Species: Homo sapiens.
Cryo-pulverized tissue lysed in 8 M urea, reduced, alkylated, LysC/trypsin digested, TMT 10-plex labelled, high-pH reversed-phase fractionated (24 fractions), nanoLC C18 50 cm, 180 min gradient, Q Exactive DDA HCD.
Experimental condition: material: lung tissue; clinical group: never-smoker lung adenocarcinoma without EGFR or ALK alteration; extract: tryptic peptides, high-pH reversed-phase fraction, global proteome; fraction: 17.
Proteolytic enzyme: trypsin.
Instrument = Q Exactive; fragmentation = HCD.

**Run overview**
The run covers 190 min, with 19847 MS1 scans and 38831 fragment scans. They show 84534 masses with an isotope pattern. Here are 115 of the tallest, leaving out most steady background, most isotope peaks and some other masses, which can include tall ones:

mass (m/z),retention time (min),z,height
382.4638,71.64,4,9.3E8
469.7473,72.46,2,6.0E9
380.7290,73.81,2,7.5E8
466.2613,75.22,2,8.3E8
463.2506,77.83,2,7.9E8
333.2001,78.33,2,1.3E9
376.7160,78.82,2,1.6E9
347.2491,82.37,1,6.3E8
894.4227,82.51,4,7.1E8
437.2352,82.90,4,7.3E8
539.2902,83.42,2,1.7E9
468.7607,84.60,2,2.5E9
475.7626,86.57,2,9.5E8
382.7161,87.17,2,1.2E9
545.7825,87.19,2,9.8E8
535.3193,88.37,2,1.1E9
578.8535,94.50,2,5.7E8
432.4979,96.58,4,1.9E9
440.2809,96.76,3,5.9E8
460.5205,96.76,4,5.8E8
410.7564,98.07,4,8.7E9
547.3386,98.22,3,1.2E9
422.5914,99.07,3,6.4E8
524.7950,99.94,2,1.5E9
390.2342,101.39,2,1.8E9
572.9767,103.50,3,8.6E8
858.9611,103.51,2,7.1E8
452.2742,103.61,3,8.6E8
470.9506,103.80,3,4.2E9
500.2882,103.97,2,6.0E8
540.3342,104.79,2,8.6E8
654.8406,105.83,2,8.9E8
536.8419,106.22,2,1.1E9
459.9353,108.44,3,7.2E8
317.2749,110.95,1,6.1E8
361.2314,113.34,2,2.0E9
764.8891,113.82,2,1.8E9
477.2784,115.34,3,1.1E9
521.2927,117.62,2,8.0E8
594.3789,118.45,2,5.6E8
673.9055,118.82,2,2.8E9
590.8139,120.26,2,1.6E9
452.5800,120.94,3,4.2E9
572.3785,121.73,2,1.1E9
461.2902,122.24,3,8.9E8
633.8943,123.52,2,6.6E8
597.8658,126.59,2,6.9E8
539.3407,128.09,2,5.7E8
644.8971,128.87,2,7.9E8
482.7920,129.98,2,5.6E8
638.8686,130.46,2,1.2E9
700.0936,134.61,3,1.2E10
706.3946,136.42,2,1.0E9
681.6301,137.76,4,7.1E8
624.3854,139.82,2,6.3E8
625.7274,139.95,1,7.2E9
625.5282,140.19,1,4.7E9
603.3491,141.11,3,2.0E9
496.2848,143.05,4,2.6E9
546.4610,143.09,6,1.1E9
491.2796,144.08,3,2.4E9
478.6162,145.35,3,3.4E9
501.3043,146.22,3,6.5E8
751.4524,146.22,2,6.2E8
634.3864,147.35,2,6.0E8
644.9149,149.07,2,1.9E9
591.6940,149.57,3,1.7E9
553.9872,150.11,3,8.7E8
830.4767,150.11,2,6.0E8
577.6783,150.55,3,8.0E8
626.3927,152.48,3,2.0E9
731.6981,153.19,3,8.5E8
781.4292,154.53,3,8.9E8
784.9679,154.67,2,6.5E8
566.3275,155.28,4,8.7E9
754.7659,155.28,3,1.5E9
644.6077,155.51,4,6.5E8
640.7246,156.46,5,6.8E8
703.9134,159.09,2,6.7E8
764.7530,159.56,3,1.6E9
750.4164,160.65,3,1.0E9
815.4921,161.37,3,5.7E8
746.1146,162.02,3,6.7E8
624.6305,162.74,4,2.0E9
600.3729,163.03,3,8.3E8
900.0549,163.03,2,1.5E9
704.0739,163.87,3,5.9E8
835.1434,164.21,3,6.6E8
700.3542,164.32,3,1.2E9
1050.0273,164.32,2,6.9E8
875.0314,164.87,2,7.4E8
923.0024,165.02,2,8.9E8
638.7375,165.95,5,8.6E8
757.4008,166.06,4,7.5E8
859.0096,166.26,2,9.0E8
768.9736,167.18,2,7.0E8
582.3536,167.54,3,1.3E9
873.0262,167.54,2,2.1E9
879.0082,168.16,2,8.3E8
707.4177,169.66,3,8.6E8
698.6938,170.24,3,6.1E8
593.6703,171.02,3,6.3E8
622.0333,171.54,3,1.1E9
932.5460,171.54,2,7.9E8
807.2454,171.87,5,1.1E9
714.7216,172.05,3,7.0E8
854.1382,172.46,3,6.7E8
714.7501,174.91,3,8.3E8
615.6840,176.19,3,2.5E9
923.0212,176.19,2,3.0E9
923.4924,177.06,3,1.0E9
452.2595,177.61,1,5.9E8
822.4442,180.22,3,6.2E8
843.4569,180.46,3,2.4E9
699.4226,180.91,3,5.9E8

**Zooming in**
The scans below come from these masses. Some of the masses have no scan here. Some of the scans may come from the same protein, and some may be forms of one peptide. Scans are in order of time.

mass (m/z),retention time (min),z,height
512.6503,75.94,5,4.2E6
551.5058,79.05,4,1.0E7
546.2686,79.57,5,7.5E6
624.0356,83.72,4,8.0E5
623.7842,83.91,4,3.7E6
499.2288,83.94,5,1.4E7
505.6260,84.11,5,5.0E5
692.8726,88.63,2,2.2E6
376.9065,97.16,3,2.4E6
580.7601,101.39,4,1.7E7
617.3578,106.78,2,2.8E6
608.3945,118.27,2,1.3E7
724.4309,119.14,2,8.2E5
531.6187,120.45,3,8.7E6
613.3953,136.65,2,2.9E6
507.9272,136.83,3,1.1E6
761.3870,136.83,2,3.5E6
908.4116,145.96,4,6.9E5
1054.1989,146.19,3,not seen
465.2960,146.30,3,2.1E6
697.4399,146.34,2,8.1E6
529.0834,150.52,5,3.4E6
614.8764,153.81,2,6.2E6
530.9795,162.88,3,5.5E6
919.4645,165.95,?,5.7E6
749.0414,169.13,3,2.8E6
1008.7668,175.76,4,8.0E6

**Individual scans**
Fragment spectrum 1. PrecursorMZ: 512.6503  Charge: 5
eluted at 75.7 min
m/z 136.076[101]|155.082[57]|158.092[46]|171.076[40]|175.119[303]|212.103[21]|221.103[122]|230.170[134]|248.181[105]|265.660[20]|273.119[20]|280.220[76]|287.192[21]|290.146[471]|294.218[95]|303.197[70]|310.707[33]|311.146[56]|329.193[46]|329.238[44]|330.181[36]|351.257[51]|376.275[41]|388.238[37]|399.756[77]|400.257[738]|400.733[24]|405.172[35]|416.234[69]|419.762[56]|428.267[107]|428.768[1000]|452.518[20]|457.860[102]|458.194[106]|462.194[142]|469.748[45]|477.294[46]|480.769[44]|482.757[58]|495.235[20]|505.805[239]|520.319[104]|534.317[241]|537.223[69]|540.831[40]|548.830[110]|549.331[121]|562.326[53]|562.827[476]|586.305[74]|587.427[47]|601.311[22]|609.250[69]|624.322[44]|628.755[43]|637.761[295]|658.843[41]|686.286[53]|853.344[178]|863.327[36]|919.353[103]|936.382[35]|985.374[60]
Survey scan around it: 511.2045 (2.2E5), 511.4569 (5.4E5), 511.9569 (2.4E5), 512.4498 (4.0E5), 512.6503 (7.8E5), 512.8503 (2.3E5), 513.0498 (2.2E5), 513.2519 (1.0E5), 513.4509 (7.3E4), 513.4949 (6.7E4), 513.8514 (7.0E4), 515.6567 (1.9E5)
Proposed peptides:
1. (tmt)-K(tmt)PDGPGGGP(ox)GGSHMGGNYGDDR, probability 0.50
2. (tmt)-K(tmt)PDGPGGGPGGSHM(ox)GGNYGDDR, probability 0.40
Positional isomers that this scan does not fully resolve.
Source protein: RNA-binding protein FUS (FUS, P35637)
Fragment matches (first sequence): 175.119 (y1), 290.146 (y2), 405.172 (y3), 462.194 (y4), 853.344 (y8), 587.427 (b1), 294.218 (b1++), 400.257 (b3++), 428.768 (b4++), 477.294 (b5++), 505.805 (b6++), 534.317 (b7++), 562.827 (b8++), 158.092 (y1-NH3), 273.119 (y2-NH3), 419.762 (b4-H2O++), 155.082 (int. GP), 171.076 (int. GP(ox)), 212.103 (int. GPG), 136.076 (immonium Y), 230.170 (intact tag)

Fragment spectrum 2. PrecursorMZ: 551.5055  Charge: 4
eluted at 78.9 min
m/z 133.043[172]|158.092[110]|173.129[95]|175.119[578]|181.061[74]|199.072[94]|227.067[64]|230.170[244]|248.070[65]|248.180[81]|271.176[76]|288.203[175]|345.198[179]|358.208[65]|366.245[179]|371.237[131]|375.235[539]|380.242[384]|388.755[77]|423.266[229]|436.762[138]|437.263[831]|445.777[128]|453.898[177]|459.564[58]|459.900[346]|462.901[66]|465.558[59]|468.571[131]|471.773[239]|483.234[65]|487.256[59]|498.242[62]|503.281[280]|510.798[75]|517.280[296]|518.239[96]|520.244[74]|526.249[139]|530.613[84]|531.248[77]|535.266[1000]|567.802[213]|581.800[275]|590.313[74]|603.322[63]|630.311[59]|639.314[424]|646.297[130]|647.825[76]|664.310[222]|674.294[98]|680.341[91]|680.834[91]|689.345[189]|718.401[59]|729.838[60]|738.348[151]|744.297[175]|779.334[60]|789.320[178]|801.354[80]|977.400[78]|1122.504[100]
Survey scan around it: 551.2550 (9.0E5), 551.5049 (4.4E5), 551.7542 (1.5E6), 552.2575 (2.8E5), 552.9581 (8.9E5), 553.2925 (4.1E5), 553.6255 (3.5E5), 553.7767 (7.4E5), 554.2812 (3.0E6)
Proposed peptides:
1. (tmt)-DGK(tmt)NC(cam)EDM(ox)DEC(cam)SIR, probability 0.90
Source protein: Fibrillin-1 (FBN1, P35555)
Fragment matches: 175.119 (y1), 288.203 (y2), 375.235 (y3), 535.266 (y4), 664.310 (y5), 779.334 (y6), 345.198 (b1), 380.242 (b3++), 437.263 (b4++), 517.280 (b5++), 581.800 (b6++), 639.314 (b7++), 158.092 (y1-NH3), 271.176 (y2-NH3), 358.208 (y3-NH3), 518.239 (y4-NH3), 646.297 (y5-H2O), 977.400 (y8-CH4SO), 371.237 (b3-H2O++), 630.311 (b7-H2O++), 248.070 (int. C(cam)S), 133.043 (immonium C(cam)), 230.170 (intact tag)

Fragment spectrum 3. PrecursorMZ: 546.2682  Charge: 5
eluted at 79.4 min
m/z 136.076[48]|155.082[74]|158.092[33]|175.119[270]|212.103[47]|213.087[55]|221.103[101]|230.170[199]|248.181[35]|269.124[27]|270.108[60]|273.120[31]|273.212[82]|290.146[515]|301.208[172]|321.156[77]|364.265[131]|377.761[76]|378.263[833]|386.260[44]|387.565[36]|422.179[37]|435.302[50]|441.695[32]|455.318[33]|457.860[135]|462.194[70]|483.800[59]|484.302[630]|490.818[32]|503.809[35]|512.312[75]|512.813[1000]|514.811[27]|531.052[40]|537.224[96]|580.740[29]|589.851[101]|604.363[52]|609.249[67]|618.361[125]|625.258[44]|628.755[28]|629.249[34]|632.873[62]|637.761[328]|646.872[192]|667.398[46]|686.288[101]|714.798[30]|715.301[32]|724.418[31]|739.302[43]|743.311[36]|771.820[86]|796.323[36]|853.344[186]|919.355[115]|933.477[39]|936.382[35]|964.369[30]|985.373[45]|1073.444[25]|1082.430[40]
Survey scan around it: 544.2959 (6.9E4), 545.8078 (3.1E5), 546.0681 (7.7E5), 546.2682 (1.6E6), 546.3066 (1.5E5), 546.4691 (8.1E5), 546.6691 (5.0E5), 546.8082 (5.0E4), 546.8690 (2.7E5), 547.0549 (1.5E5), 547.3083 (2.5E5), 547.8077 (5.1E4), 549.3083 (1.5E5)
Proposed peptides:
1. (tmt)-APK(tmt)PDGPGGGPGGSHM(ox)GGNYGDDR, probability 0.90
Source protein: RNA-binding protein FUS (FUS, P35637)
Fragment matches: 175.119 (y1), 290.146 (y2), 462.194 (y4), 625.258 (y5), 739.302 (y6), 796.323 (y7), 853.344 (y8), 301.208 (b1), 378.263 (b3++), 484.302 (b5++), 512.813 (b6++), 589.851 (b8++), 618.361 (b9++), 646.872 (b10++), 158.092 (y1-NH3), 273.120 (y2-NH3), 936.382 (y9-CH4SO), 1073.444 (y10-CH4SO), 503.809 (b6-H2O++), 273.212 (a1), 155.082 (int. GP), 212.103 (int. GPG), 213.087 (int. PD), 269.124 (int. GPGG), 270.108 (int. PDG), 455.318 (int. PK(tmt)), 667.398 (int. PK(tmt)PD), 724.418 (int. PK(tmt)PDG), 136.076 (immonium Y), 230.170 (intact tag)

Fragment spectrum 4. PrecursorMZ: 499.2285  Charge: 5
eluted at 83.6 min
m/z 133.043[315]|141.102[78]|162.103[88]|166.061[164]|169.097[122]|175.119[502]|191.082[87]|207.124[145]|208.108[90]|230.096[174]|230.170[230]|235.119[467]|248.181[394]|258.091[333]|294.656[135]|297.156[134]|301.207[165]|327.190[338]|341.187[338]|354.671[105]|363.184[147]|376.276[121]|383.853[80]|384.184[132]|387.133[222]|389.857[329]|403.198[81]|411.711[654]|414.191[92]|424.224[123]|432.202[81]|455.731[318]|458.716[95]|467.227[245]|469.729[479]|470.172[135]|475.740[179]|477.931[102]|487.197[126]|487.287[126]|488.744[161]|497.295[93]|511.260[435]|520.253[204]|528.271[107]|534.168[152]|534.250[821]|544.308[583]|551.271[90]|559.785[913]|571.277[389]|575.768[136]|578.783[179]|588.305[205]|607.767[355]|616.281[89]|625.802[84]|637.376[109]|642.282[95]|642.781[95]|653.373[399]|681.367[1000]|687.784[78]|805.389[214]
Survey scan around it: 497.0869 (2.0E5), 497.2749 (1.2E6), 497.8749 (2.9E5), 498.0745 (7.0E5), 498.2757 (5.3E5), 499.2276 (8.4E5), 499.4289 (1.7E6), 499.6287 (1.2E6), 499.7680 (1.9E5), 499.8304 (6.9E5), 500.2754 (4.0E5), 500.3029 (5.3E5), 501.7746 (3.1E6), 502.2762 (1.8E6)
Proposed peptides:
1. (tmt)-AWGHPC(cam)EM(ox)C(cam)PAQPHPC(cam)RR, probability 0.99
Source protein: Fibrillin-1 (FBN1, P35555)
Fragment matches: 175.119 (y1), 588.305 (y4), 294.656 (y4++), 363.184 (y5++), 411.711 (y6++), 475.740 (y7++), 511.260 (y8++), 559.785 (y9++), 301.207 (b1), 487.287 (b2), 544.308 (b3), 681.367 (b4), 341.187 (b4++), 469.729 (b6++), 534.250 (b7++), 607.767 (b8++), 687.784 (b9++), 571.277 (y4-NH3), 354.671 (y5-NH3++), 805.389 (y6-NH3), 403.198 (y6-NH3++), 467.227 (y7-NH3++), 551.271 (y9-NH3++), 653.373 (a4), 141.102 (int. PA-CO), 169.097 (int. PA), 207.124 (int. HP-CO), 230.096 (int. PC(cam)-CO), 235.119 (int. HP), 258.091 (int. PC(cam)), 297.156 (int. PAQ), 387.133 (int. PC(cam)E), 414.191 (int. PC(cam)R), 534.168 (int. PC(cam)EM(ox)), 133.043 (immonium C(cam)), 230.170 (intact tag)

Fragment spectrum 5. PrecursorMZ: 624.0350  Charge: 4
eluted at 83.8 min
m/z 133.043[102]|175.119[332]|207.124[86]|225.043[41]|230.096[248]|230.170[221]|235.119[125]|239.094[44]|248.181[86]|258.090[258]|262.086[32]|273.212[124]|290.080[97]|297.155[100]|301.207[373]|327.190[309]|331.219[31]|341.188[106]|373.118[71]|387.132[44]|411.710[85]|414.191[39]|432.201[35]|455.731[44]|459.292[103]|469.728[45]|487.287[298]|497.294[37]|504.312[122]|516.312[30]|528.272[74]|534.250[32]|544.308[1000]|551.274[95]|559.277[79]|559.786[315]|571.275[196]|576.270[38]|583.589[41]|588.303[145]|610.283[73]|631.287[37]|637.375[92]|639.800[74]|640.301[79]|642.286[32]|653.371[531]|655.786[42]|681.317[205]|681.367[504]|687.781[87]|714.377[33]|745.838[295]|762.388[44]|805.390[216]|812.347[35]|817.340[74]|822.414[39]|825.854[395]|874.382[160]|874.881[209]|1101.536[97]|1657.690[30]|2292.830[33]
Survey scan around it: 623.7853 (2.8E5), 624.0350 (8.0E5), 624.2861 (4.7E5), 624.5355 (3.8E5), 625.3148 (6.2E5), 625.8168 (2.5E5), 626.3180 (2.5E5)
Proposed peptides:
1. (tmt)-AWGHPC(cam)EM(ox)C(cam)PAQPHPC(cam)RR as its M+1 isotope, probability 0.99
Source protein: Fibrillin-1 (FBN1, P35555)
Fragment matches: 175.119 (y1), 331.219 (y2), 588.303 (y4), 822.414 (y6), 411.710 (y6++), 559.786 (y9++), 639.800 (y10++), 301.207 (b1), 487.287 (b2), 544.308 (b3), 681.367 (b4), 341.188 (b4++), 469.728 (b6++), 534.250 (b7++), 687.781 (b9++), 571.275 (y4-NH3), 805.390 (y6-NH3), 1101.536 (y9-NH3), 551.274 (y9-NH3++), 631.287 (y10-NH3++), 273.212 (a1), 459.292 (a2), 516.312 (a3), 653.371 (a4), 207.124 (int. HP-CO), 230.096 (int. PC(cam)-CO), 235.119 (int. HP), 258.090 (int. PC(cam)), 262.086 (int. C(cam)E-CO), 290.080 (int. C(cam)E), 297.155 (int. PAQ), 387.132 (int. PC(cam)E), 414.191 (int. PC(cam)R), 133.043 (immonium C(cam)), 230.170 (intact tag), 640.301 (y10++ isotope)

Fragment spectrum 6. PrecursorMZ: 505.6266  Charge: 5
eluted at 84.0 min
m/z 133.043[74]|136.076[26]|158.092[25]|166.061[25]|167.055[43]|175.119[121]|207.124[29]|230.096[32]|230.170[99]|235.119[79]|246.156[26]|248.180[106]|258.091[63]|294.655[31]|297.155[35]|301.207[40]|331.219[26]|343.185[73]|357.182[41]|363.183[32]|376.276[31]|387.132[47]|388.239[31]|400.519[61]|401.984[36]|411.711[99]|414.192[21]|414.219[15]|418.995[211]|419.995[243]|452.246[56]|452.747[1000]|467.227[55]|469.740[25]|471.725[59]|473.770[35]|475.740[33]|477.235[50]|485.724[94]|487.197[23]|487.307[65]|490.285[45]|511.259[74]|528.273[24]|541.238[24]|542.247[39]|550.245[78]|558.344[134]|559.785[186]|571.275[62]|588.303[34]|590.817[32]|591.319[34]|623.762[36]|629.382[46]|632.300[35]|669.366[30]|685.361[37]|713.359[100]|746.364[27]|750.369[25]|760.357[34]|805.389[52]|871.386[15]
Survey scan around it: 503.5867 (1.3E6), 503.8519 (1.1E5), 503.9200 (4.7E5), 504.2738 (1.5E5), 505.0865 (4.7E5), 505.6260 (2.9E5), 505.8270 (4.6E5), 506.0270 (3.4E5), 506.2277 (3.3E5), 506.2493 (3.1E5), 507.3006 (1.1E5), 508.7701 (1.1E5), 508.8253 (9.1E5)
Relative to scan 4, this peptide measures about 31.99 Da heavier. Recurring here: that scan's y1, y4, y4++, y5++, y6++, y7++, y8++ and y9++. Shifted by that mass, divided by the ion's charge: scan 4's b4 to 713.359, b4++ to 357.182, b6++ to 485.724, b7++ to 550.245, b8++ to 623.762.
Proposed peptides:
1. (tmt)-AW(diox)GHPC(cam)EM(ox)C(cam)PAQPHPC(cam)RR, probability 0.85
Source protein: Fibrillin-1 (FBN1, P35555)
Fragment matches: 175.119 (y1), 331.219 (y2), 588.303 (y4), 294.655 (y4++), 363.183 (y5++), 411.711 (y6++), 475.740 (y7++), 511.259 (y8++), 559.785 (y9++), 301.207 (b1), 713.359 (b4), 357.182 (b4++), 485.724 (b6++), 550.245 (b7++), 623.762 (b8++), 158.092 (y1-NH3), 571.275 (y4-NH3), 805.389 (y6-NH3), 467.227 (y7-NH3++), 541.238 (b7-H2O++), 685.361 (a4), 297.155 (int. PAQ), 387.132 (int. PC(cam)E), 414.192 (int. PC(cam)R), 133.043 (immonium C(cam)), 230.170 (intact tag)

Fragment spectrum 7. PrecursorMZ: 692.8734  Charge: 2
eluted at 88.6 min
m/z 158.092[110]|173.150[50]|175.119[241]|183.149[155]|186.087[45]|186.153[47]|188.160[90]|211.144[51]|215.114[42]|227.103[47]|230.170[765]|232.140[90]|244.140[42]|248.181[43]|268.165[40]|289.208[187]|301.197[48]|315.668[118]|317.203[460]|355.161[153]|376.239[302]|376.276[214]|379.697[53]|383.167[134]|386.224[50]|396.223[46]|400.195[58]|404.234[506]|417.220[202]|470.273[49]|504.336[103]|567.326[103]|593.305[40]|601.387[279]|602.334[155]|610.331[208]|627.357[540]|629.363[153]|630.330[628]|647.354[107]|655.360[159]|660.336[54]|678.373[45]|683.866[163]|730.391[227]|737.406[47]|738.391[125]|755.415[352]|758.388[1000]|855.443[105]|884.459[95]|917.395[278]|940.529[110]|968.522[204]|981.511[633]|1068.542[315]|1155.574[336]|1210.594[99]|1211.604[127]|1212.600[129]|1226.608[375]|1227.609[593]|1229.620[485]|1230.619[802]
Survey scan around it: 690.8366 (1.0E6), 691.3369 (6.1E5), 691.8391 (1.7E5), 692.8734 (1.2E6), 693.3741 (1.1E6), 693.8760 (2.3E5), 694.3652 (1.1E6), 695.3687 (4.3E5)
Proposed peptides:
1. (tmt)-SSPEQPIGQGR, probability 0.99
Source protein: Integrator complex subunit 1 (INTS1, Q8N201)
Fragment matches: 175.119 (y1), 232.140 (y2), 417.220 (y4), 627.357 (y6), 755.415 (y7), 884.459 (y8), 981.511 (y9), 1068.542 (y10), 317.203 (b1), 404.234 (b2), 630.330 (b4), 758.388 (b5), 855.443 (b6), 968.522 (b7), 158.092 (y1-NH3), 215.114 (y2-NH3), 400.195 (y4-NH3), 610.331 (y6-NH3), 738.391 (y7-NH3), 386.224 (b2-H2O), 289.208 (a1), 376.239 (a2), 602.334 (a4), 730.391 (a5), 940.529 (a7), 683.866 (p-H2O++), 183.149 (int. PI-CO), 186.087 (int. GQ), 211.144 (int. PI), 227.103 (int. PE), 268.165 (int. PIG), 355.161 (int. PEQ), 396.223 (int. QPIG), 230.170 (intact tag)

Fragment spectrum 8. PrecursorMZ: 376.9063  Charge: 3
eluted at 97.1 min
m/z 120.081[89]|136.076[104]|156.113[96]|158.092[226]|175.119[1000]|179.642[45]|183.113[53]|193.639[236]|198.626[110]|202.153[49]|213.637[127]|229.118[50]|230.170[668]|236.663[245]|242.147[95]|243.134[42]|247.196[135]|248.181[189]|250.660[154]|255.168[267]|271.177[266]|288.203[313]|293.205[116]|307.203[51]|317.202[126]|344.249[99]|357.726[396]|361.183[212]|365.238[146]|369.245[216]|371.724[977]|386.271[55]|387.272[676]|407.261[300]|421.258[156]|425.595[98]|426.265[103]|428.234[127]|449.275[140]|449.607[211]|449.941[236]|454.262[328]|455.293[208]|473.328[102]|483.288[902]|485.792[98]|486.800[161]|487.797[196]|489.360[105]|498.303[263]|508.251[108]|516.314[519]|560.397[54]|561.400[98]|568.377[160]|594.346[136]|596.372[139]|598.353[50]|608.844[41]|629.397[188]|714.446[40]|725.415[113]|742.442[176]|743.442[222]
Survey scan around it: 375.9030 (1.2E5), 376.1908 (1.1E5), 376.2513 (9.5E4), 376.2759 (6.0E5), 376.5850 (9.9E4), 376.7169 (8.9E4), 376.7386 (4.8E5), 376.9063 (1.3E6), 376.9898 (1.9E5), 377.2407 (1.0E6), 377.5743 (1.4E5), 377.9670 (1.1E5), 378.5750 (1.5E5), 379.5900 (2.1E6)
Proposed peptides:
1. (tmt)-RNLEVLR, probability 0.99
Source protein: Integrator complex subunit 1 (INTS1, Q8N201)
Fragment matches: 175.119 (y1), 288.203 (y2), 387.272 (y3), 516.314 (y4), 629.397 (y5), 743.442 (y6), 386.271 (b1), 193.639 (b1++), 250.660 (b2++), 307.203 (b3++), 742.442 (b4), 371.724 (b4++), 421.258 (b5++), 158.092 (y1-NH3), 271.177 (y2-NH3), 498.303 (y4-H2O), 483.288 (b2-NH3), 242.147 (b2-NH3++), 596.372 (b3-NH3), 725.415 (b4-NH3), 714.446 (a4), 229.118 (int. EV), 243.134 (int. LE), 230.170 (intact tag)

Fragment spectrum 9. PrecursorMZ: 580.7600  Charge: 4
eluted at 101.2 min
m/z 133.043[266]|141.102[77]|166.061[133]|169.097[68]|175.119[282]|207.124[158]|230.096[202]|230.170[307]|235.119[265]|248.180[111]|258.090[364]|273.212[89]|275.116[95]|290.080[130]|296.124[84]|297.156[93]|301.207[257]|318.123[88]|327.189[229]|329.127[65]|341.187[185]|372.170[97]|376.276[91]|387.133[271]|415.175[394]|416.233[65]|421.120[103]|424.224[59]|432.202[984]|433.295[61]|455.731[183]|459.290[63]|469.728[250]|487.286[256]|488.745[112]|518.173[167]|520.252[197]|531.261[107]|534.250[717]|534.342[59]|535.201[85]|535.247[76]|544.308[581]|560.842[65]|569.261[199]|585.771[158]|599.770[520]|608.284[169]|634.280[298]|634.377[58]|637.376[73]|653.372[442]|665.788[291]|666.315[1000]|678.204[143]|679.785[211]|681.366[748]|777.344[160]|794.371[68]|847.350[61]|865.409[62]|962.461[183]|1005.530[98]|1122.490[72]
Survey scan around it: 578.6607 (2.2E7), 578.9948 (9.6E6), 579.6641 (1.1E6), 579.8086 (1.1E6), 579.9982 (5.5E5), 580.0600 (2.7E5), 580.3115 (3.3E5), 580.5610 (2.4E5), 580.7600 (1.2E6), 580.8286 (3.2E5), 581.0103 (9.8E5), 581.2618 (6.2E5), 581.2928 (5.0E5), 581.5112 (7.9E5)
Compared with scan 4, the neutral mass is about 172.10 Da lighter. Recurring here: scan 4's b1, b2, b3, b4, b4++, b6++, b7++ and y1.
Proposed peptides:
1. (tmt)-AWGHPC(cam)EMC(cam)PAQPHPC(cam)R, probability 0.99
Source protein: Fibrillin-1 (FBN1, P35555)
Fragment matches: 175.119 (y1), 432.202 (y3), 569.261 (y4), 666.315 (y5), 794.371 (y6), 865.409 (y7), 962.461 (y8), 1122.490 (y9), 301.207 (b1), 487.286 (b2), 544.308 (b3), 681.366 (b4), 341.187 (b4++), 469.728 (b6++), 534.250 (b7++), 599.770 (b8++), 679.785 (b9++), 318.123 (y2-NH3), 415.175 (y3-NH3), 777.344 (y6-NH3), 273.212 (a1), 459.290 (a2), 653.372 (a4), 141.102 (int. PA-CO), 169.097 (int. PA), 207.124 (int. HP-CO), 230.096 (int. PC(cam)-CO), 235.119 (int. HP), 258.090 (int. PC(cam)), 290.080 (int. C(cam)E), 297.156 (int. PAQ), 329.127 (int. C(cam)PA), 387.133 (int. PC(cam)E), 421.120 (int. C(cam)EM), 518.173 (int. PC(cam)EM), 678.204 (int. PC(cam)EMC(cam)), 133.043 (immonium C(cam)), 230.170 (intact tag)

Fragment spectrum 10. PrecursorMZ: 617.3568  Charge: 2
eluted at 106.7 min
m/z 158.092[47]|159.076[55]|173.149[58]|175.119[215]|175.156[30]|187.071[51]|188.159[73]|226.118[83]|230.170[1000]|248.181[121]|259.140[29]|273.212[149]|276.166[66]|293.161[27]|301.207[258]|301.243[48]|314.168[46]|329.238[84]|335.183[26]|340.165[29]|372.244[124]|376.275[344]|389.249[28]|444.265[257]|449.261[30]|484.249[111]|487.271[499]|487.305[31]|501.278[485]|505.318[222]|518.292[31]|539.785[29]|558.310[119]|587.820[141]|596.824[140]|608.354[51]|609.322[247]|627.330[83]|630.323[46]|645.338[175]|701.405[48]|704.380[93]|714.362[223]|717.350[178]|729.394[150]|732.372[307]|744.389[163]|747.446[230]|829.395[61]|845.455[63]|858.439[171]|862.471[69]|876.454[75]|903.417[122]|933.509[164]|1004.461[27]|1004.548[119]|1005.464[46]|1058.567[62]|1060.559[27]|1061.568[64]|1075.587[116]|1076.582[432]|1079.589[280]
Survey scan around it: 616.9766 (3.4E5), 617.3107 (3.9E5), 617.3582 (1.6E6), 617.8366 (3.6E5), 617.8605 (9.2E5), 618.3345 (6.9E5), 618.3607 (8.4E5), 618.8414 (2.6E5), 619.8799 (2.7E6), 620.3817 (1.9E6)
Proposed peptides:
1. (tmt)-AADEIEK(tmt), probability 0.65
Source protein: Ubiquitin thioesterase otulin (OTULIN, Q96BN8), if the peptide is right
Fragment matches: 376.275 (y1), 505.318 (y2), 747.446 (y4), 862.471 (y5), 933.509 (y6), 301.207 (b1), 372.244 (b2), 487.271 (b3), 729.394 (b5), 858.439 (b6), 487.305 (y2-H2O), 273.212 (a1), 701.405 (a5), 608.354 (p-H2O++), 230.170 (intact tag)
Probable co-eluting peptide: (tmt)-VDNSSLTGESEPQTR [z=3] - 175.119 (y1), 276.166 (y2), 444.265 (b2), 501.278 (y4), 558.310 (b3), 630.323 (y5), 645.338 (b4), 717.350 (y6), 732.372 (b5), 845.455 (b6), 903.417 (y8), 1004.461 (y9)

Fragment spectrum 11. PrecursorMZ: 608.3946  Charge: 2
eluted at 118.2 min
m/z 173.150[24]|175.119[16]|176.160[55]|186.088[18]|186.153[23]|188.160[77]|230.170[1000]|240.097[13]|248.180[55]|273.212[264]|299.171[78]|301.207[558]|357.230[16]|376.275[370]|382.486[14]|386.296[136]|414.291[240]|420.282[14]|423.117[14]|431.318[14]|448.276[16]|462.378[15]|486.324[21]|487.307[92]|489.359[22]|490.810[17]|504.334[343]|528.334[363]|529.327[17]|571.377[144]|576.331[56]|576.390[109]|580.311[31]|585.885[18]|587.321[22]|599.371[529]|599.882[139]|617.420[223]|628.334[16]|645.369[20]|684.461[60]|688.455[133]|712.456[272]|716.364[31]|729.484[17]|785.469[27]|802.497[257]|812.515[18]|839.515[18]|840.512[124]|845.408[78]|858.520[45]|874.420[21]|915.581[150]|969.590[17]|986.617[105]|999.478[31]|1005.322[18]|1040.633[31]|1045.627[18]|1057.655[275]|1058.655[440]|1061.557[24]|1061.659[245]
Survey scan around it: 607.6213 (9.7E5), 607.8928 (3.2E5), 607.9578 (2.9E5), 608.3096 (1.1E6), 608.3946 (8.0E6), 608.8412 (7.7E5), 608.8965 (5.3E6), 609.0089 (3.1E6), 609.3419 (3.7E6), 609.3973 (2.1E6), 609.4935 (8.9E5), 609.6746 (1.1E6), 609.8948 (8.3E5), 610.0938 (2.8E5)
Proposed peptides:
1. (tmt)-AINAIQK(tmt), probability 0.99
Source protein: Dipeptidyl peptidase 1 (CTSC, P53634)
Fragment matches: 376.275 (y1), 504.334 (y2), 617.420 (y3), 688.455 (y4), 802.497 (y5), 915.581 (y6), 301.207 (b1), 414.291 (b2), 528.334 (b3), 599.371 (b4), 712.456 (b5), 840.512 (b6), 486.324 (y2-H2O), 487.307 (y2-NH3), 785.469 (y5-NH3), 273.212 (a1), 386.296 (a2), 571.377 (a4), 684.461 (a5), 812.515 (a6), 599.882 (p-NH3++), 186.088 (int. NA), 299.171 (int. INA), 230.170 (intact tag)
Probable co-eluting peptide: (tmt)-EVEEEPGIHSLK(tmt) [z=3] - 489.359 (y2), 576.390 (y3), 587.321 (b3), 716.364 (b4), 845.408 (b5), 999.478 (b7)

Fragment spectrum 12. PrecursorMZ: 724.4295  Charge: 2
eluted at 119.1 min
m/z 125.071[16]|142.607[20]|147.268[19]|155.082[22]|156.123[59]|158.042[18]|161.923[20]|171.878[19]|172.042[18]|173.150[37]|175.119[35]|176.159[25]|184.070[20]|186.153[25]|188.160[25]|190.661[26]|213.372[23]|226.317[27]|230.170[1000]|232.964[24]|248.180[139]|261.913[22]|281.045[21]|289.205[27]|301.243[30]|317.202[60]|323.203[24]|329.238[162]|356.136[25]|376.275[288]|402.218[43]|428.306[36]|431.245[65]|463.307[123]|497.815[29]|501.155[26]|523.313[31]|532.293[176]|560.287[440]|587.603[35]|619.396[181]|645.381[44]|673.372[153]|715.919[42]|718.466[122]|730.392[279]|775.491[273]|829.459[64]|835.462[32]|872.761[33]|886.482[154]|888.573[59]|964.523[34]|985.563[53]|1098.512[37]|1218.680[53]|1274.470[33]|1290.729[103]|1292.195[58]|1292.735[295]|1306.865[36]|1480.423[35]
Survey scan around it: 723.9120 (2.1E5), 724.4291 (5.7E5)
Proposed peptides:
1. (tmt)-SNEIGVGVSK(tmt), probability 0.99
Source protein: Fibrillin-1 (FBN1, P35555)
Fragment matches: 376.275 (y1), 463.307 (y2), 619.396 (y4), 718.466 (y5), 775.491 (y6), 888.573 (y7), 317.202 (b1), 431.245 (b2), 560.287 (b3), 673.372 (b4), 730.392 (b5), 829.459 (b6), 886.482 (b7), 289.205 (a1), 532.293 (a3), 645.381 (a4), 715.919 (p-NH3++), 230.170 (intact tag)

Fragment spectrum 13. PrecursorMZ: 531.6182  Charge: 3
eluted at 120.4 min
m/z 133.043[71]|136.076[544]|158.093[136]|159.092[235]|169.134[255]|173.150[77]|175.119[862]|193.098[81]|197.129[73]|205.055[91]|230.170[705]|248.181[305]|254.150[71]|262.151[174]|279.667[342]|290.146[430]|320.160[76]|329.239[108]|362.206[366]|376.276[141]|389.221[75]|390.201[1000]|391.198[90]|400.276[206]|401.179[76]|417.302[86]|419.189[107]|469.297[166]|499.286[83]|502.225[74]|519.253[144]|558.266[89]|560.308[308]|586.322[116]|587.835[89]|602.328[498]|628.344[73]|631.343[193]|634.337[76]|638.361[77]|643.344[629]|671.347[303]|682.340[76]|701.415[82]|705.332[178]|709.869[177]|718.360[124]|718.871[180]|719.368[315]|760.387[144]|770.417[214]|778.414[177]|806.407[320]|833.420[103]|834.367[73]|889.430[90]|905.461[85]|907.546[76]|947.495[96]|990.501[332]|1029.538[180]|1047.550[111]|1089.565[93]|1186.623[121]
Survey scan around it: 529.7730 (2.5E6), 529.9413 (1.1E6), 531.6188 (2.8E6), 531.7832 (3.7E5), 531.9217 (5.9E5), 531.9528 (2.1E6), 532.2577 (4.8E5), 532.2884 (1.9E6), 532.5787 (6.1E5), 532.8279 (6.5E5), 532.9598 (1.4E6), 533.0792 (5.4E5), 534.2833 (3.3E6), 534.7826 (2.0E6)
Proposed peptides:
1. (tmt)-C(cam)PVGYVLREDR, probability 0.99
Source protein: Fibrillin-1 (FBN1, P35555)
Fragment matches: 175.119 (y1), 290.146 (y2), 419.189 (y3), 602.328 (y10++), 390.201 (b1), 586.322 (b3), 643.344 (b4), 806.407 (b5), 587.835 (b8++), 709.869 (b10++), 158.093 (y1-NH3), 401.179 (y3-H2O), 558.266 (y4-NH3), 671.347 (y5-NH3), 770.417 (y6-NH3), 990.501 (y8-NH3), 1089.565 (y9-NH3), 1186.623 (y10-NH3), 362.206 (a1), 778.414 (a5), 169.134 (int. PV-CO), 197.129 (int. PV), 254.150 (int. PVG), 320.160 (int. VGY), 133.043 (immonium C(cam)), 136.076 (immonium Y), 230.170 (intact tag)

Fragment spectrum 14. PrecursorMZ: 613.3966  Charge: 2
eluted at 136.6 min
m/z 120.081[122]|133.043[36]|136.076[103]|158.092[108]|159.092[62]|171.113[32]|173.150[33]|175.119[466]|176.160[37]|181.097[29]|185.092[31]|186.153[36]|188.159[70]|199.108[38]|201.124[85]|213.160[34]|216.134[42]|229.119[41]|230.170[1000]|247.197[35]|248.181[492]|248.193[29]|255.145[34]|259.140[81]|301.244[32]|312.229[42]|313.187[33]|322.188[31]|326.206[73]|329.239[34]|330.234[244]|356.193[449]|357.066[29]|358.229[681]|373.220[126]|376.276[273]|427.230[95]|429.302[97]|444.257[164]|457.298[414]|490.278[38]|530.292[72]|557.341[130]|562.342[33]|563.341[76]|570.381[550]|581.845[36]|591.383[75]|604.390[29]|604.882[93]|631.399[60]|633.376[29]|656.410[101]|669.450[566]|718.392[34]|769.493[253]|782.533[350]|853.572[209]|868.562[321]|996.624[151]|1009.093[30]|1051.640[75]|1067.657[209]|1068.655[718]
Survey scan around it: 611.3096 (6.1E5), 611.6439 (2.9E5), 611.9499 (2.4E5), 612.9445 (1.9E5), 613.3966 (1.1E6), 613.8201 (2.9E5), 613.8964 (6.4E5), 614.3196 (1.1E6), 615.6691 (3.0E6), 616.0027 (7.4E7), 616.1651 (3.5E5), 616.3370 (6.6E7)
Proposed peptides:
1. (tmt)-QVLVLAPTR, probability 0.99
Source protein: Nucleolar RNA helicase 2 (DDX21, Q9NR30)
Fragment matches: 175.119 (y1), 373.220 (y3), 444.257 (y4), 557.341 (y5), 656.410 (y6), 769.493 (y7), 868.562 (y8), 358.229 (b1), 457.298 (b2), 570.381 (b3), 669.450 (b4), 782.533 (b5), 853.572 (b6), 158.092 (y1-NH3), 259.140 (y2-NH3), 356.193 (y3-NH3), 427.230 (y4-NH3), 330.234 (a1), 429.302 (a2), 604.390 (p-H2O++), 604.882 (p-NH3++), 171.113 (int. PT-CO), 181.097 (int. PT-H2O), 199.108 (int. PT), 213.160 (int. VL), 312.229 (int. VLV), 230.170 (intact tag)

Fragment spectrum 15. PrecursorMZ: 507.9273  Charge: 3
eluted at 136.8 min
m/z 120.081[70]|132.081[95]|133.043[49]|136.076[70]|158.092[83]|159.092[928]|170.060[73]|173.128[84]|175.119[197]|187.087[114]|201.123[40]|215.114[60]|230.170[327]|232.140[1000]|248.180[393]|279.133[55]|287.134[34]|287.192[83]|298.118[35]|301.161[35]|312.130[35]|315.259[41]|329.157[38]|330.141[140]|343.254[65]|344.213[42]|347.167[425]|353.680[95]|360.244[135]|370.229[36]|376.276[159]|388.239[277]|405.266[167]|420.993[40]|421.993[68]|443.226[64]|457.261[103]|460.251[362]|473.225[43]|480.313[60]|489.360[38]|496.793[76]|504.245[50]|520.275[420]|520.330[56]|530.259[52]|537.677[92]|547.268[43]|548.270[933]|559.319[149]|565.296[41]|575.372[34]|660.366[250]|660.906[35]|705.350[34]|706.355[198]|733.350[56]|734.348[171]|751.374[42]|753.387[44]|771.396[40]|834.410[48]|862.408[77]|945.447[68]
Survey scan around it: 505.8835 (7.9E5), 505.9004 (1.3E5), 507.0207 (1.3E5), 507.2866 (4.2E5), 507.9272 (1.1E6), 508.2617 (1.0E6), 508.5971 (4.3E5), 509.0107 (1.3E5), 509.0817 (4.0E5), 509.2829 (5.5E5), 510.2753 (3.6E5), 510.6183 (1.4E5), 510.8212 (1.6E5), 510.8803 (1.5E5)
Proposed peptides:
1. (tmt)-GTC(cam)WQTVIDGR, probability 0.99
Source protein: Fibrillin-1 (FBN1, P35555)
Fragment matches: 175.119 (y1), 232.140 (y2), 347.167 (y3), 460.251 (y4), 559.319 (y5), 660.366 (y6), 287.192 (b1), 388.239 (b2), 548.270 (b3), 734.348 (b4), 862.408 (b5), 158.092 (y1-NH3), 215.114 (y2-NH3), 329.157 (y3-H2O), 330.141 (y3-NH3), 443.226 (y4-NH3), 771.396 (y7-NH3), 370.229 (b2-H2O), 530.259 (b3-H2O), 945.447 (b6-H2O), 360.244 (a2), 520.275 (a3), 706.355 (a4), 834.410 (a5), 173.128 (int. TV-CO), 201.123 (int. TV), 133.043 (immonium C(cam)), 159.092 (immonium W), 230.170 (intact tag)

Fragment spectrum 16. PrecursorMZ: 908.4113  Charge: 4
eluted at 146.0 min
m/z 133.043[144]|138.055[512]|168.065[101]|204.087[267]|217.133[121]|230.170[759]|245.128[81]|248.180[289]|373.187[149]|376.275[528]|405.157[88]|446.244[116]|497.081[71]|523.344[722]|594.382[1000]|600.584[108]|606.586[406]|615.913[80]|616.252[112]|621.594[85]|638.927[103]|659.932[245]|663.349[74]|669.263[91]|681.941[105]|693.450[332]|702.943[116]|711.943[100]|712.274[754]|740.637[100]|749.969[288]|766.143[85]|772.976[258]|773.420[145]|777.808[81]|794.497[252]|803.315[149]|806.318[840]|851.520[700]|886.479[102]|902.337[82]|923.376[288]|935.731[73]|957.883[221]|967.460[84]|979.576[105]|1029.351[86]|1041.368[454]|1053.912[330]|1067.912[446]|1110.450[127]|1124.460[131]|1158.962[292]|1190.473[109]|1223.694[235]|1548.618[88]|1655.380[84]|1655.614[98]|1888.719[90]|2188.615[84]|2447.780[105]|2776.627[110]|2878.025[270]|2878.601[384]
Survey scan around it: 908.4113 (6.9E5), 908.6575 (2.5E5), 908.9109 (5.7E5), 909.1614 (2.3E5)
Proposed peptides:
1. (tmt)-SEC(cam)C(cam)C(cam)DGGRGWGPHC(cam)EIC(cam)PFQGTVAFK(tmt), probability 0.99
Source protein: Fibrillin-1 (FBN1, P35555)
Fragment matches: 376.275 (y1), 523.344 (y2), 594.382 (y3), 693.450 (y4), 794.497 (y5), 851.520 (y6), 979.576 (y7), 1223.694 (y9), 446.244 (b2), 1041.368 (b6), 777.808 (b11++), 806.318 (b12++), 923.376 (b14++), 615.913 (b14+++), 669.263 (b15+++), 1067.912 (b16++), 712.274 (b16+++), 1124.460 (b17++), 749.969 (b17+++), 803.315 (b18+++), 217.133 (int. PF-CO), 245.128 (int. PF), 373.187 (int. PFQ), 405.157 (int. C(cam)PF), 133.043 (immonium C(cam)), 230.170 (intact tag), 616.252 (b14+++ isotope)

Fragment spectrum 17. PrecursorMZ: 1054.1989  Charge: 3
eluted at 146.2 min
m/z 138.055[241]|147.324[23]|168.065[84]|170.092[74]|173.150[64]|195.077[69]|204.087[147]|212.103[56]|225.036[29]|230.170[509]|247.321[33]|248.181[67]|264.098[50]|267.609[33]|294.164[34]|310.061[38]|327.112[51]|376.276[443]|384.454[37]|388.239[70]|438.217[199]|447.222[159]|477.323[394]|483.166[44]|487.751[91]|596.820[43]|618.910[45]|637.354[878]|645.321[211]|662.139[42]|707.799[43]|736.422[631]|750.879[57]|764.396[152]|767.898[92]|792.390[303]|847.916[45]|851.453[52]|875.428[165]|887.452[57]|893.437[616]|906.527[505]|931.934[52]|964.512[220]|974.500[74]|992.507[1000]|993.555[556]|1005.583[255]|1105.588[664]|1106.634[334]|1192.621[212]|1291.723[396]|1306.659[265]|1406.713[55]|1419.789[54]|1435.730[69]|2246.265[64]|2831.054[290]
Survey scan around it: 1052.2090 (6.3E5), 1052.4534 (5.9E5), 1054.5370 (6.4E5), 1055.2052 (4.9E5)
Proposed peptides:
1. (tmt)-TGPC(cam)FTVISNQM(ox)C(cam)QGQLSGIVC(cam)TK(tmt), probability 0.90
Source protein: Fibrillin-1 (FBN1, P35555)
Fragment matches: 376.276 (y1), 477.323 (y2), 637.354 (y3), 736.422 (y4), 906.527 (y6), 993.555 (y7), 1106.634 (y8), 1291.723 (y10), 1419.789 (y11), 388.239 (b2), 645.321 (b4), 792.390 (b5), 893.437 (b6), 992.507 (b7), 1105.588 (b8), 1192.621 (b9), 1306.659 (b10), 875.428 (b6-H2O), 974.500 (b7-H2O), 764.396 (a5), 964.512 (a7), 230.170 (intact tag)

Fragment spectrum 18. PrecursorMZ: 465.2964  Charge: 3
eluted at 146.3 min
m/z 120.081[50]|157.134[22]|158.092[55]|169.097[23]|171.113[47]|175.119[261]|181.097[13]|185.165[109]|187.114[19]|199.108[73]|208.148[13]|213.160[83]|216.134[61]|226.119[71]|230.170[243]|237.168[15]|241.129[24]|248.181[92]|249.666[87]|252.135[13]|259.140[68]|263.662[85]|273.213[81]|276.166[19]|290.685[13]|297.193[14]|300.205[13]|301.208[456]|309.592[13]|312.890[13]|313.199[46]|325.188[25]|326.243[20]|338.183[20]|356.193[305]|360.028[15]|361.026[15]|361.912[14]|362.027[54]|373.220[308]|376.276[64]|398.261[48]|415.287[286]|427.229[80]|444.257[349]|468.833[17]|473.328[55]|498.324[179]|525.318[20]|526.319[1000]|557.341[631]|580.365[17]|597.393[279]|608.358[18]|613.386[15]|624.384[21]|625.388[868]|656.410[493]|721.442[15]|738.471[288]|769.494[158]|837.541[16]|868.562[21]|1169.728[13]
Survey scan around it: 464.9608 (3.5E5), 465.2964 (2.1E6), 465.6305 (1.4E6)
Relative to scan 14, the neutral mass is about 168.09 Da heavier. Recurring here: scan 14's y1, y3, y4, y5, y6, y7 and y8. Moved by the same mass: scan 14's b1 to 526.319 (b3 here), b2 to 625.388 (b4 here), b3 to 738.471 (b5 here), b4 to 837.541 (b6 here).
Proposed peptides:
1. (tmt)-APQVLVLAPTR, probability 0.99
Source protein: Nucleolar RNA helicase 2 (DDX21, Q9NR30)
Fragment matches: 175.119 (y1), 276.166 (y2), 373.220 (y3), 187.114 (y3++), 444.257 (y4), 557.341 (y5), 656.410 (y6), 769.494 (y7), 868.562 (y8), 301.208 (b1), 398.261 (b2), 526.319 (b3), 625.388 (b4), 738.471 (b5), 837.541 (b6), 158.092 (y1-NH3), 259.140 (y2-NH3), 356.193 (y3-NH3), 427.229 (y4-NH3), 608.358 (b4-NH3), 721.442 (b5-NH3), 273.213 (a1), 498.324 (a3), 597.393 (a4), 169.097 (int. AP), 171.113 (int. PT-CO), 181.097 (int. PT-H2O), 185.165 (int. VL-CO), 199.108 (int. PT), 213.160 (int. VL), 226.119 (int. PQ), 325.188 (int. PQV), 326.243 (int. LVL), 230.170 (intact tag)

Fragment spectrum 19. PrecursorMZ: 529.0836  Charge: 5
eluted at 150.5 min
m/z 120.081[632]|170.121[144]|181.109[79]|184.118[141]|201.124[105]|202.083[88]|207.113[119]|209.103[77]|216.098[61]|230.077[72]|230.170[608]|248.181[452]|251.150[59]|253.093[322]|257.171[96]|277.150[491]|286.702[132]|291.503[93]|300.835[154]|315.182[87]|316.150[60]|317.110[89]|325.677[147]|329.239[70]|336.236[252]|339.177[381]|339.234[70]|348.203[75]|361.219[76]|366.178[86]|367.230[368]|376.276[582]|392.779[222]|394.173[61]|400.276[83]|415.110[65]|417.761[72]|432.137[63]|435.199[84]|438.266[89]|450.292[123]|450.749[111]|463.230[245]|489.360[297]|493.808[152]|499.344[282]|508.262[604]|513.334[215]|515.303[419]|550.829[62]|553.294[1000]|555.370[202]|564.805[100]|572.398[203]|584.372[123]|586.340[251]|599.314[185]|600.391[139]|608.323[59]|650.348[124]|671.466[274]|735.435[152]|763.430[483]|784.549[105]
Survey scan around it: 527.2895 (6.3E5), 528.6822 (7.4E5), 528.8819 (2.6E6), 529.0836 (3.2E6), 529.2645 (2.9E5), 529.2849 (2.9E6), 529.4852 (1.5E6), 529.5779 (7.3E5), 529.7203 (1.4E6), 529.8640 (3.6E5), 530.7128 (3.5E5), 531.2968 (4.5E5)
Proposed peptides:
1. (tmt)-HADPLHDLSFDNSDLVM(ox)LK(tmt), probability 0.90
Source protein: Integrator complex subunit 1 (INTS1, Q8N201)
Fragment matches: 376.276 (y1), 489.360 (y2), 367.230 (b1), 184.118 (b1++), 438.266 (b2), 553.294 (b3), 277.150 (b3++), 650.348 (b4), 325.677 (b4++), 763.430 (b5), 450.749 (b6++), 300.835 (b6+++), 508.262 (b7++), 339.177 (b7+++), 564.805 (b8++), 608.323 (b9++), 572.398 (y3-CH4SO), 671.466 (y4-CH4SO), 784.549 (y5-CH4SO), 599.314 (b9-H2O++), 339.234 (a1), 735.435 (a5), 201.124 (int. LS), 202.083 (int. NS), 230.077 (int. DN), 251.150 (int. LH), 253.093 (int. HD), 316.150 (int. DLS), 317.110 (int. DNS), 348.203 (int. PLH), 366.178 (int. LHD), 432.137 (int. DNSD), 463.230 (int. DPLH), 120.081 (immonium F), 230.170 (intact tag)

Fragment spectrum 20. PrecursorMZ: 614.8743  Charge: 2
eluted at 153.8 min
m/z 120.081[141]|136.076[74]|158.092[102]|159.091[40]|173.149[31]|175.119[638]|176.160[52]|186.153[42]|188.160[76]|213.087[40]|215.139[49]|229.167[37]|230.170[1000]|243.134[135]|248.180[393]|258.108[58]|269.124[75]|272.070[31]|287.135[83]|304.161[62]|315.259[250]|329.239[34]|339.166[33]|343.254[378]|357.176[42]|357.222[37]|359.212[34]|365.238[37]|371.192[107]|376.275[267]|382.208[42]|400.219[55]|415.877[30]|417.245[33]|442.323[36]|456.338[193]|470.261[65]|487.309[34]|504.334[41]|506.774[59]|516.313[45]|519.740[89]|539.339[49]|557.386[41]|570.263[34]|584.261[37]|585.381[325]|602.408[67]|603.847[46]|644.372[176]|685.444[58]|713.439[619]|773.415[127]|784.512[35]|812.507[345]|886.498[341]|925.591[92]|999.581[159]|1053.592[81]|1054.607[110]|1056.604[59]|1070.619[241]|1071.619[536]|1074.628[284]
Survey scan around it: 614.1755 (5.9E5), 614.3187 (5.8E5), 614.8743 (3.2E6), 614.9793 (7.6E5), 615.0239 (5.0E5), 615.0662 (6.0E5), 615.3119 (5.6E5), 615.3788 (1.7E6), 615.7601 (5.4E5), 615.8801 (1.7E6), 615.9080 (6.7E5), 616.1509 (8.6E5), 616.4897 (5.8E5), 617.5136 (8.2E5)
Proposed peptides:
1. (tmt)-IIEQVLER, probability 0.99
Source protein: Vacuolar protein sorting-associated protein 33B (VPS33B, Q9H267)
Fragment matches: 175.119 (y1), 304.161 (y2), 417.245 (y3), 516.313 (y4), 644.372 (y5), 773.415 (y6), 886.498 (y7), 343.254 (b1), 456.338 (b2), 585.381 (b3), 713.439 (b4), 812.507 (b5), 925.591 (b6), 158.092 (y1-NH3), 287.135 (y2-NH3), 400.219 (y3-NH3), 315.259 (a1), 557.386 (a3), 685.444 (a4), 784.512 (a5), 215.139 (int. IE-CO), 243.134 (int. IE), 258.108 (int. EQ), 339.166 (int. EQV-H2O), 357.176 (int. EQV), 371.192 (int. IEQ), 470.261 (int. IEQV), 230.170 (intact tag)

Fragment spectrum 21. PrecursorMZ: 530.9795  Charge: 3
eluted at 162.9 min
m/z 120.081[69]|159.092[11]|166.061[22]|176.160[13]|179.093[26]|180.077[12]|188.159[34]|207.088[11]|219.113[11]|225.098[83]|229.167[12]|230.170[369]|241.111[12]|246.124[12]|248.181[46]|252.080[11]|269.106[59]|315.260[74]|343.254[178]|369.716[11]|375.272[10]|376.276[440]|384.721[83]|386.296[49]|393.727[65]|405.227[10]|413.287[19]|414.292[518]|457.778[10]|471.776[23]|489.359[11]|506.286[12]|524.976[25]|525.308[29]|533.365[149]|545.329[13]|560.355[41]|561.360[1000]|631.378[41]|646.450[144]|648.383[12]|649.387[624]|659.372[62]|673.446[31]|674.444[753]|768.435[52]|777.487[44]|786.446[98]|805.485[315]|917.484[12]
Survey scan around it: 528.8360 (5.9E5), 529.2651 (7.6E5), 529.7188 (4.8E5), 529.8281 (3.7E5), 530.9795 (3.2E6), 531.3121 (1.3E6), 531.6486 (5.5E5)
Proposed peptides:
1. (tmt)-LAFLMHSWK(tmt), probability 0.99
Source protein: Cysteine--tRNA ligase, cytoplasmic (CARS1, P49589)
Fragment matches: 376.276 (y1), 649.387 (y3), 786.446 (y4), 393.727 (y4++), 917.484 (y5), 343.254 (b1), 414.292 (b2), 561.360 (b3), 674.444 (b4), 805.485 (b5), 471.776 (b6++), 545.329 (y2-NH3), 631.378 (y3-H2O), 768.435 (y4-H2O), 384.721 (y4-H2O++), 506.286 (b7-H2O++), 315.260 (a1), 386.296 (a2), 533.365 (a3), 646.450 (a4), 777.487 (a5), 524.976 (p-H2O+++), 525.308 (p-NH3+++), 207.088 (int. HS-H2O), 219.113 (int. AF), 225.098 (int. HS), 241.111 (int. MH-CO), 269.106 (int. MH), 120.081 (immonium F), 159.092 (immonium W), 230.170 (intact tag)

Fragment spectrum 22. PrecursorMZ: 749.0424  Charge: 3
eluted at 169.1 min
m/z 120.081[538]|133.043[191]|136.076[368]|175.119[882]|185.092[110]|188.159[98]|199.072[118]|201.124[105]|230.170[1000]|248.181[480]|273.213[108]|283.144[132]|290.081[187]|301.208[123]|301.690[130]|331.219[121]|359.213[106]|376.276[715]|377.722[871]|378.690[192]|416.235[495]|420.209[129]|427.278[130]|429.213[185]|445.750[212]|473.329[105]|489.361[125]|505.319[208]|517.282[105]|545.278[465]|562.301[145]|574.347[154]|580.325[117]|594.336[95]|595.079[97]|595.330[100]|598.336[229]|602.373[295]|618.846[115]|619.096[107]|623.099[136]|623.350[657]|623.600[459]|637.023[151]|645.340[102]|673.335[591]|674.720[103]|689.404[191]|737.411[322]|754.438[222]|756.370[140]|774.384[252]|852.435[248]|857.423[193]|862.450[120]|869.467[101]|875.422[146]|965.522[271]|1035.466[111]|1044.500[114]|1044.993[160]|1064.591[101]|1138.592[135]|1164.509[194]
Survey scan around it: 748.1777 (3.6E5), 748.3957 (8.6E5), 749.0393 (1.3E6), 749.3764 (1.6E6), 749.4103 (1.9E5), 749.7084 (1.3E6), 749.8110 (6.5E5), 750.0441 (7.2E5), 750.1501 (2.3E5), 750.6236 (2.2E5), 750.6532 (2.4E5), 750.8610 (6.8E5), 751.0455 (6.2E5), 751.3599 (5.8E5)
Proposed peptides:
1. (tmt)-ADEQTTC(cam)EVLDYFLRR, probability 0.99
Source protein: Integrator complex subunit 1 (INTS1, Q8N201)
Fragment matches: 175.119 (y1), 331.219 (y2), 754.438 (y5), 377.722 (y5++), 869.467 (y6), 301.208 (b1), 416.235 (b2), 545.278 (b3), 673.335 (b4), 774.384 (b5), 1035.466 (b7), 1164.509 (b8), 427.278 (y3-NH3), 574.347 (y4-NH3), 737.411 (y5-NH3), 852.435 (y6-NH3), 965.522 (y7-NH3), 1064.591 (y8-NH3), 756.370 (b5-H2O), 857.423 (b6-H2O), 273.213 (a1), 517.282 (a3), 645.340 (a4), 290.081 (int. C(cam)E), 580.325 (int. YFLR), 120.081 (immonium F), 133.043 (immonium C(cam)), 136.076 (immonium Y), 230.170 (intact tag)

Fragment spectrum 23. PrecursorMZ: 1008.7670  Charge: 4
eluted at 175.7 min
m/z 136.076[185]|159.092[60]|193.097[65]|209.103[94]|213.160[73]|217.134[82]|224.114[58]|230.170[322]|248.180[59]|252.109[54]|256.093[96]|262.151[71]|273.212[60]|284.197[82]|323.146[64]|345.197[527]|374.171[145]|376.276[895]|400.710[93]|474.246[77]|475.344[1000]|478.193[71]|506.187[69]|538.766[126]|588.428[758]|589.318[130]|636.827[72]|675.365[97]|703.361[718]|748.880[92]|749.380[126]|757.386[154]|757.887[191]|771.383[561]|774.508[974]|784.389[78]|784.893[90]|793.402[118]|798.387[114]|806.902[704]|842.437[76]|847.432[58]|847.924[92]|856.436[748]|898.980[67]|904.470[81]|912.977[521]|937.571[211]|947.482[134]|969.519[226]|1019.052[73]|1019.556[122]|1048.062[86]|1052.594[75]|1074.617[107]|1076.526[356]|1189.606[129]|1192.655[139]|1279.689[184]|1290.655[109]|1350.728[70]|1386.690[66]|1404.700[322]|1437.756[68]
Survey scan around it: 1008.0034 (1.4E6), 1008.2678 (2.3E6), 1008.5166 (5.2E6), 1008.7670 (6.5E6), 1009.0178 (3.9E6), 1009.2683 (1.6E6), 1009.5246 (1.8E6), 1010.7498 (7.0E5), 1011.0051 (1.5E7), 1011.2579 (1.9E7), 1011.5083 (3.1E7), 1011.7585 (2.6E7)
Proposed peptides:
1. (tmt)-DPFNPFELTNHAVLLVGYGTDSASGM(ox)DYWIVK(tmt) as its M+1 isotope, probability 0.99
Source protein: Dipeptidyl peptidase 1 (CTSC, P53634)
Fragment matches: 376.276 (y1), 475.344 (y2), 588.428 (y3), 774.508 (y4), 937.571 (y5), 1052.594 (y6), 345.197 (b1), 589.318 (b3), 703.361 (b4), 947.482 (b6), 1076.526 (b7), 1189.606 (b8), 1290.655 (b9), 1404.700 (b10), 771.383 (b11++), 806.902 (b12++), 856.436 (b13++), 912.977 (b14++), 969.519 (b15++), 1019.052 (b16++), 1192.655 (y8-CH4SO), 1279.689 (y9-CH4SO), 1350.728 (y10-CH4SO), 1437.756 (y11-CH4SO), 1386.690 (b10-H2O), 798.387 (b12-NH3++), 847.432 (b13-H2O++), 847.924 (b13-NH3++), 904.470 (b14-NH3++), 675.365 (a4), 209.103 (int. HA), 213.160 (int. VL), 224.114 (int. NH-CO), 252.109 (int. NH), 284.197 (int. AVL), 323.146 (int. NHA), 374.171 (int. PFE), 136.076 (immonium Y), 159.092 (immonium W), 230.170 (intact tag), 1019.556 (b16++ isotope)

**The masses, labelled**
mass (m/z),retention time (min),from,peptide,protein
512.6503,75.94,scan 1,(tmt)-K(tmt)PDGPGGGP(ox)GGSHMGGNYGDDR (site uncertain),FUS
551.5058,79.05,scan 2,(tmt)-DGK(tmt)NC(cam)EDM(ox)DEC(cam)SIR,FBN1
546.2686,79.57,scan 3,(tmt)-APK(tmt)PDGPGGGPGGSHM(ox)GGNYGDDR,FUS
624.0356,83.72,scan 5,(tmt)-AWGHPC(cam)EM(ox)C(cam)PAQPHPC(cam)RR as its M+1 isotope,FBN1
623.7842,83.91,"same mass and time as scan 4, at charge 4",(tmt)-AWGHPC(cam)EM(ox)C(cam)PAQPHPC(cam)RR,FBN1
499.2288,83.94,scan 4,(tmt)-AWGHPC(cam)EM(ox)C(cam)PAQPHPC(cam)RR,FBN1
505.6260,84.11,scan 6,(tmt)-AW(diox)GHPC(cam)EM(ox)C(cam)PAQPHPC(cam)RR,FBN1
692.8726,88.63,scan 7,(tmt)-SSPEQPIGQGR,INTS1
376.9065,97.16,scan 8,(tmt)-RNLEVLR,INTS1
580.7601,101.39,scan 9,(tmt)-AWGHPC(cam)EMC(cam)PAQPHPC(cam)R,FBN1
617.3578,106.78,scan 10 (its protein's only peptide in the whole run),(tmt)-AADEIEK(tmt) (uncertain),"OTULIN, if the peptide is right (rests on one peptide)"
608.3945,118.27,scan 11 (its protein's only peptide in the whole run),(tmt)-AINAIQK(tmt),CTSC (rests on one peptide)
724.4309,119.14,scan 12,(tmt)-SNEIGVGVSK(tmt),FBN1
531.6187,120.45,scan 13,(tmt)-C(cam)PVGYVLREDR,FBN1
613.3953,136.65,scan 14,(tmt)-QVLVLAPTR,DDX21
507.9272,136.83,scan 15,(tmt)-GTC(cam)WQTVIDGR,FBN1
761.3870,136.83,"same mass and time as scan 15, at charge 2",(tmt)-GTC(cam)WQTVIDGR,FBN1
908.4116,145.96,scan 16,(tmt)-SEC(cam)C(cam)C(cam)DGGRGWGPHC(cam)EIC(cam)PFQGTVAFK(tmt),FBN1
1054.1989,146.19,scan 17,(tmt)-TGPC(cam)FTVISNQM(ox)C(cam)QGQLSGIVC(cam)TK(tmt),FBN1
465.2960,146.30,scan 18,(tmt)-APQVLVLAPTR,DDX21
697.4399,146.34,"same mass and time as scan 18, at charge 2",(tmt)-APQVLVLAPTR,DDX21
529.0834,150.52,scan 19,(tmt)-HADPLHDLSFDNSDLVM(ox)LK(tmt),INTS1
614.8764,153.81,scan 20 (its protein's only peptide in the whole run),(tmt)-IIEQVLER,VPS33B (rests on one peptide)
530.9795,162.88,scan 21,(tmt)-LAFLMHSWK(tmt),CARS1
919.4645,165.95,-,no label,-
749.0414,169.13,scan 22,(tmt)-ADEQTTC(cam)EVLDYFLRR,INTS1
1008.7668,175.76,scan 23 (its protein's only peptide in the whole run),(tmt)-DPFNPFELTNHAVLLVGYGTDSASGM(ox)DYWIVK(tmt) as its M+1 isotope,CTSC (rests on one peptide)

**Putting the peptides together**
- Scans 1 and 3: 2 peptides of RNA-binding protein FUS (FUS, P35637). These scans cover residues 449-472 of its 526 residues.
- Scans 2, 4, 5, 6, 9, 12, 13, 15, 16 and 17: 8 peptides of Fibrillin-1 (FBN1, P35555). These scans cover residues 183-206, 216-233, 566-579, 851-861, 1550-1559, 2232-2242 and 2361-2387 of its 2871 residues.
- Scans 7, 8, 19 and 22: 4 peptides of Integrator complex subunit 1 (INTS1, Q8N201). These scans cover residues 570-576, 963-978, 1326-1336 and 1981-1999 of its 2190 residues.
- Scans 11 and 23: 2 peptides of Dipeptidyl peptidase 1 (CTSC, P53634). These scans cover residues 177-183 and 395-426 of its 463 residues.
- Scans 14 and 18: 2 peptides of Nucleolar RNA helicase 2 (DDX21, Q9NR30). These scans cover residues 260-270 of its 783 residues.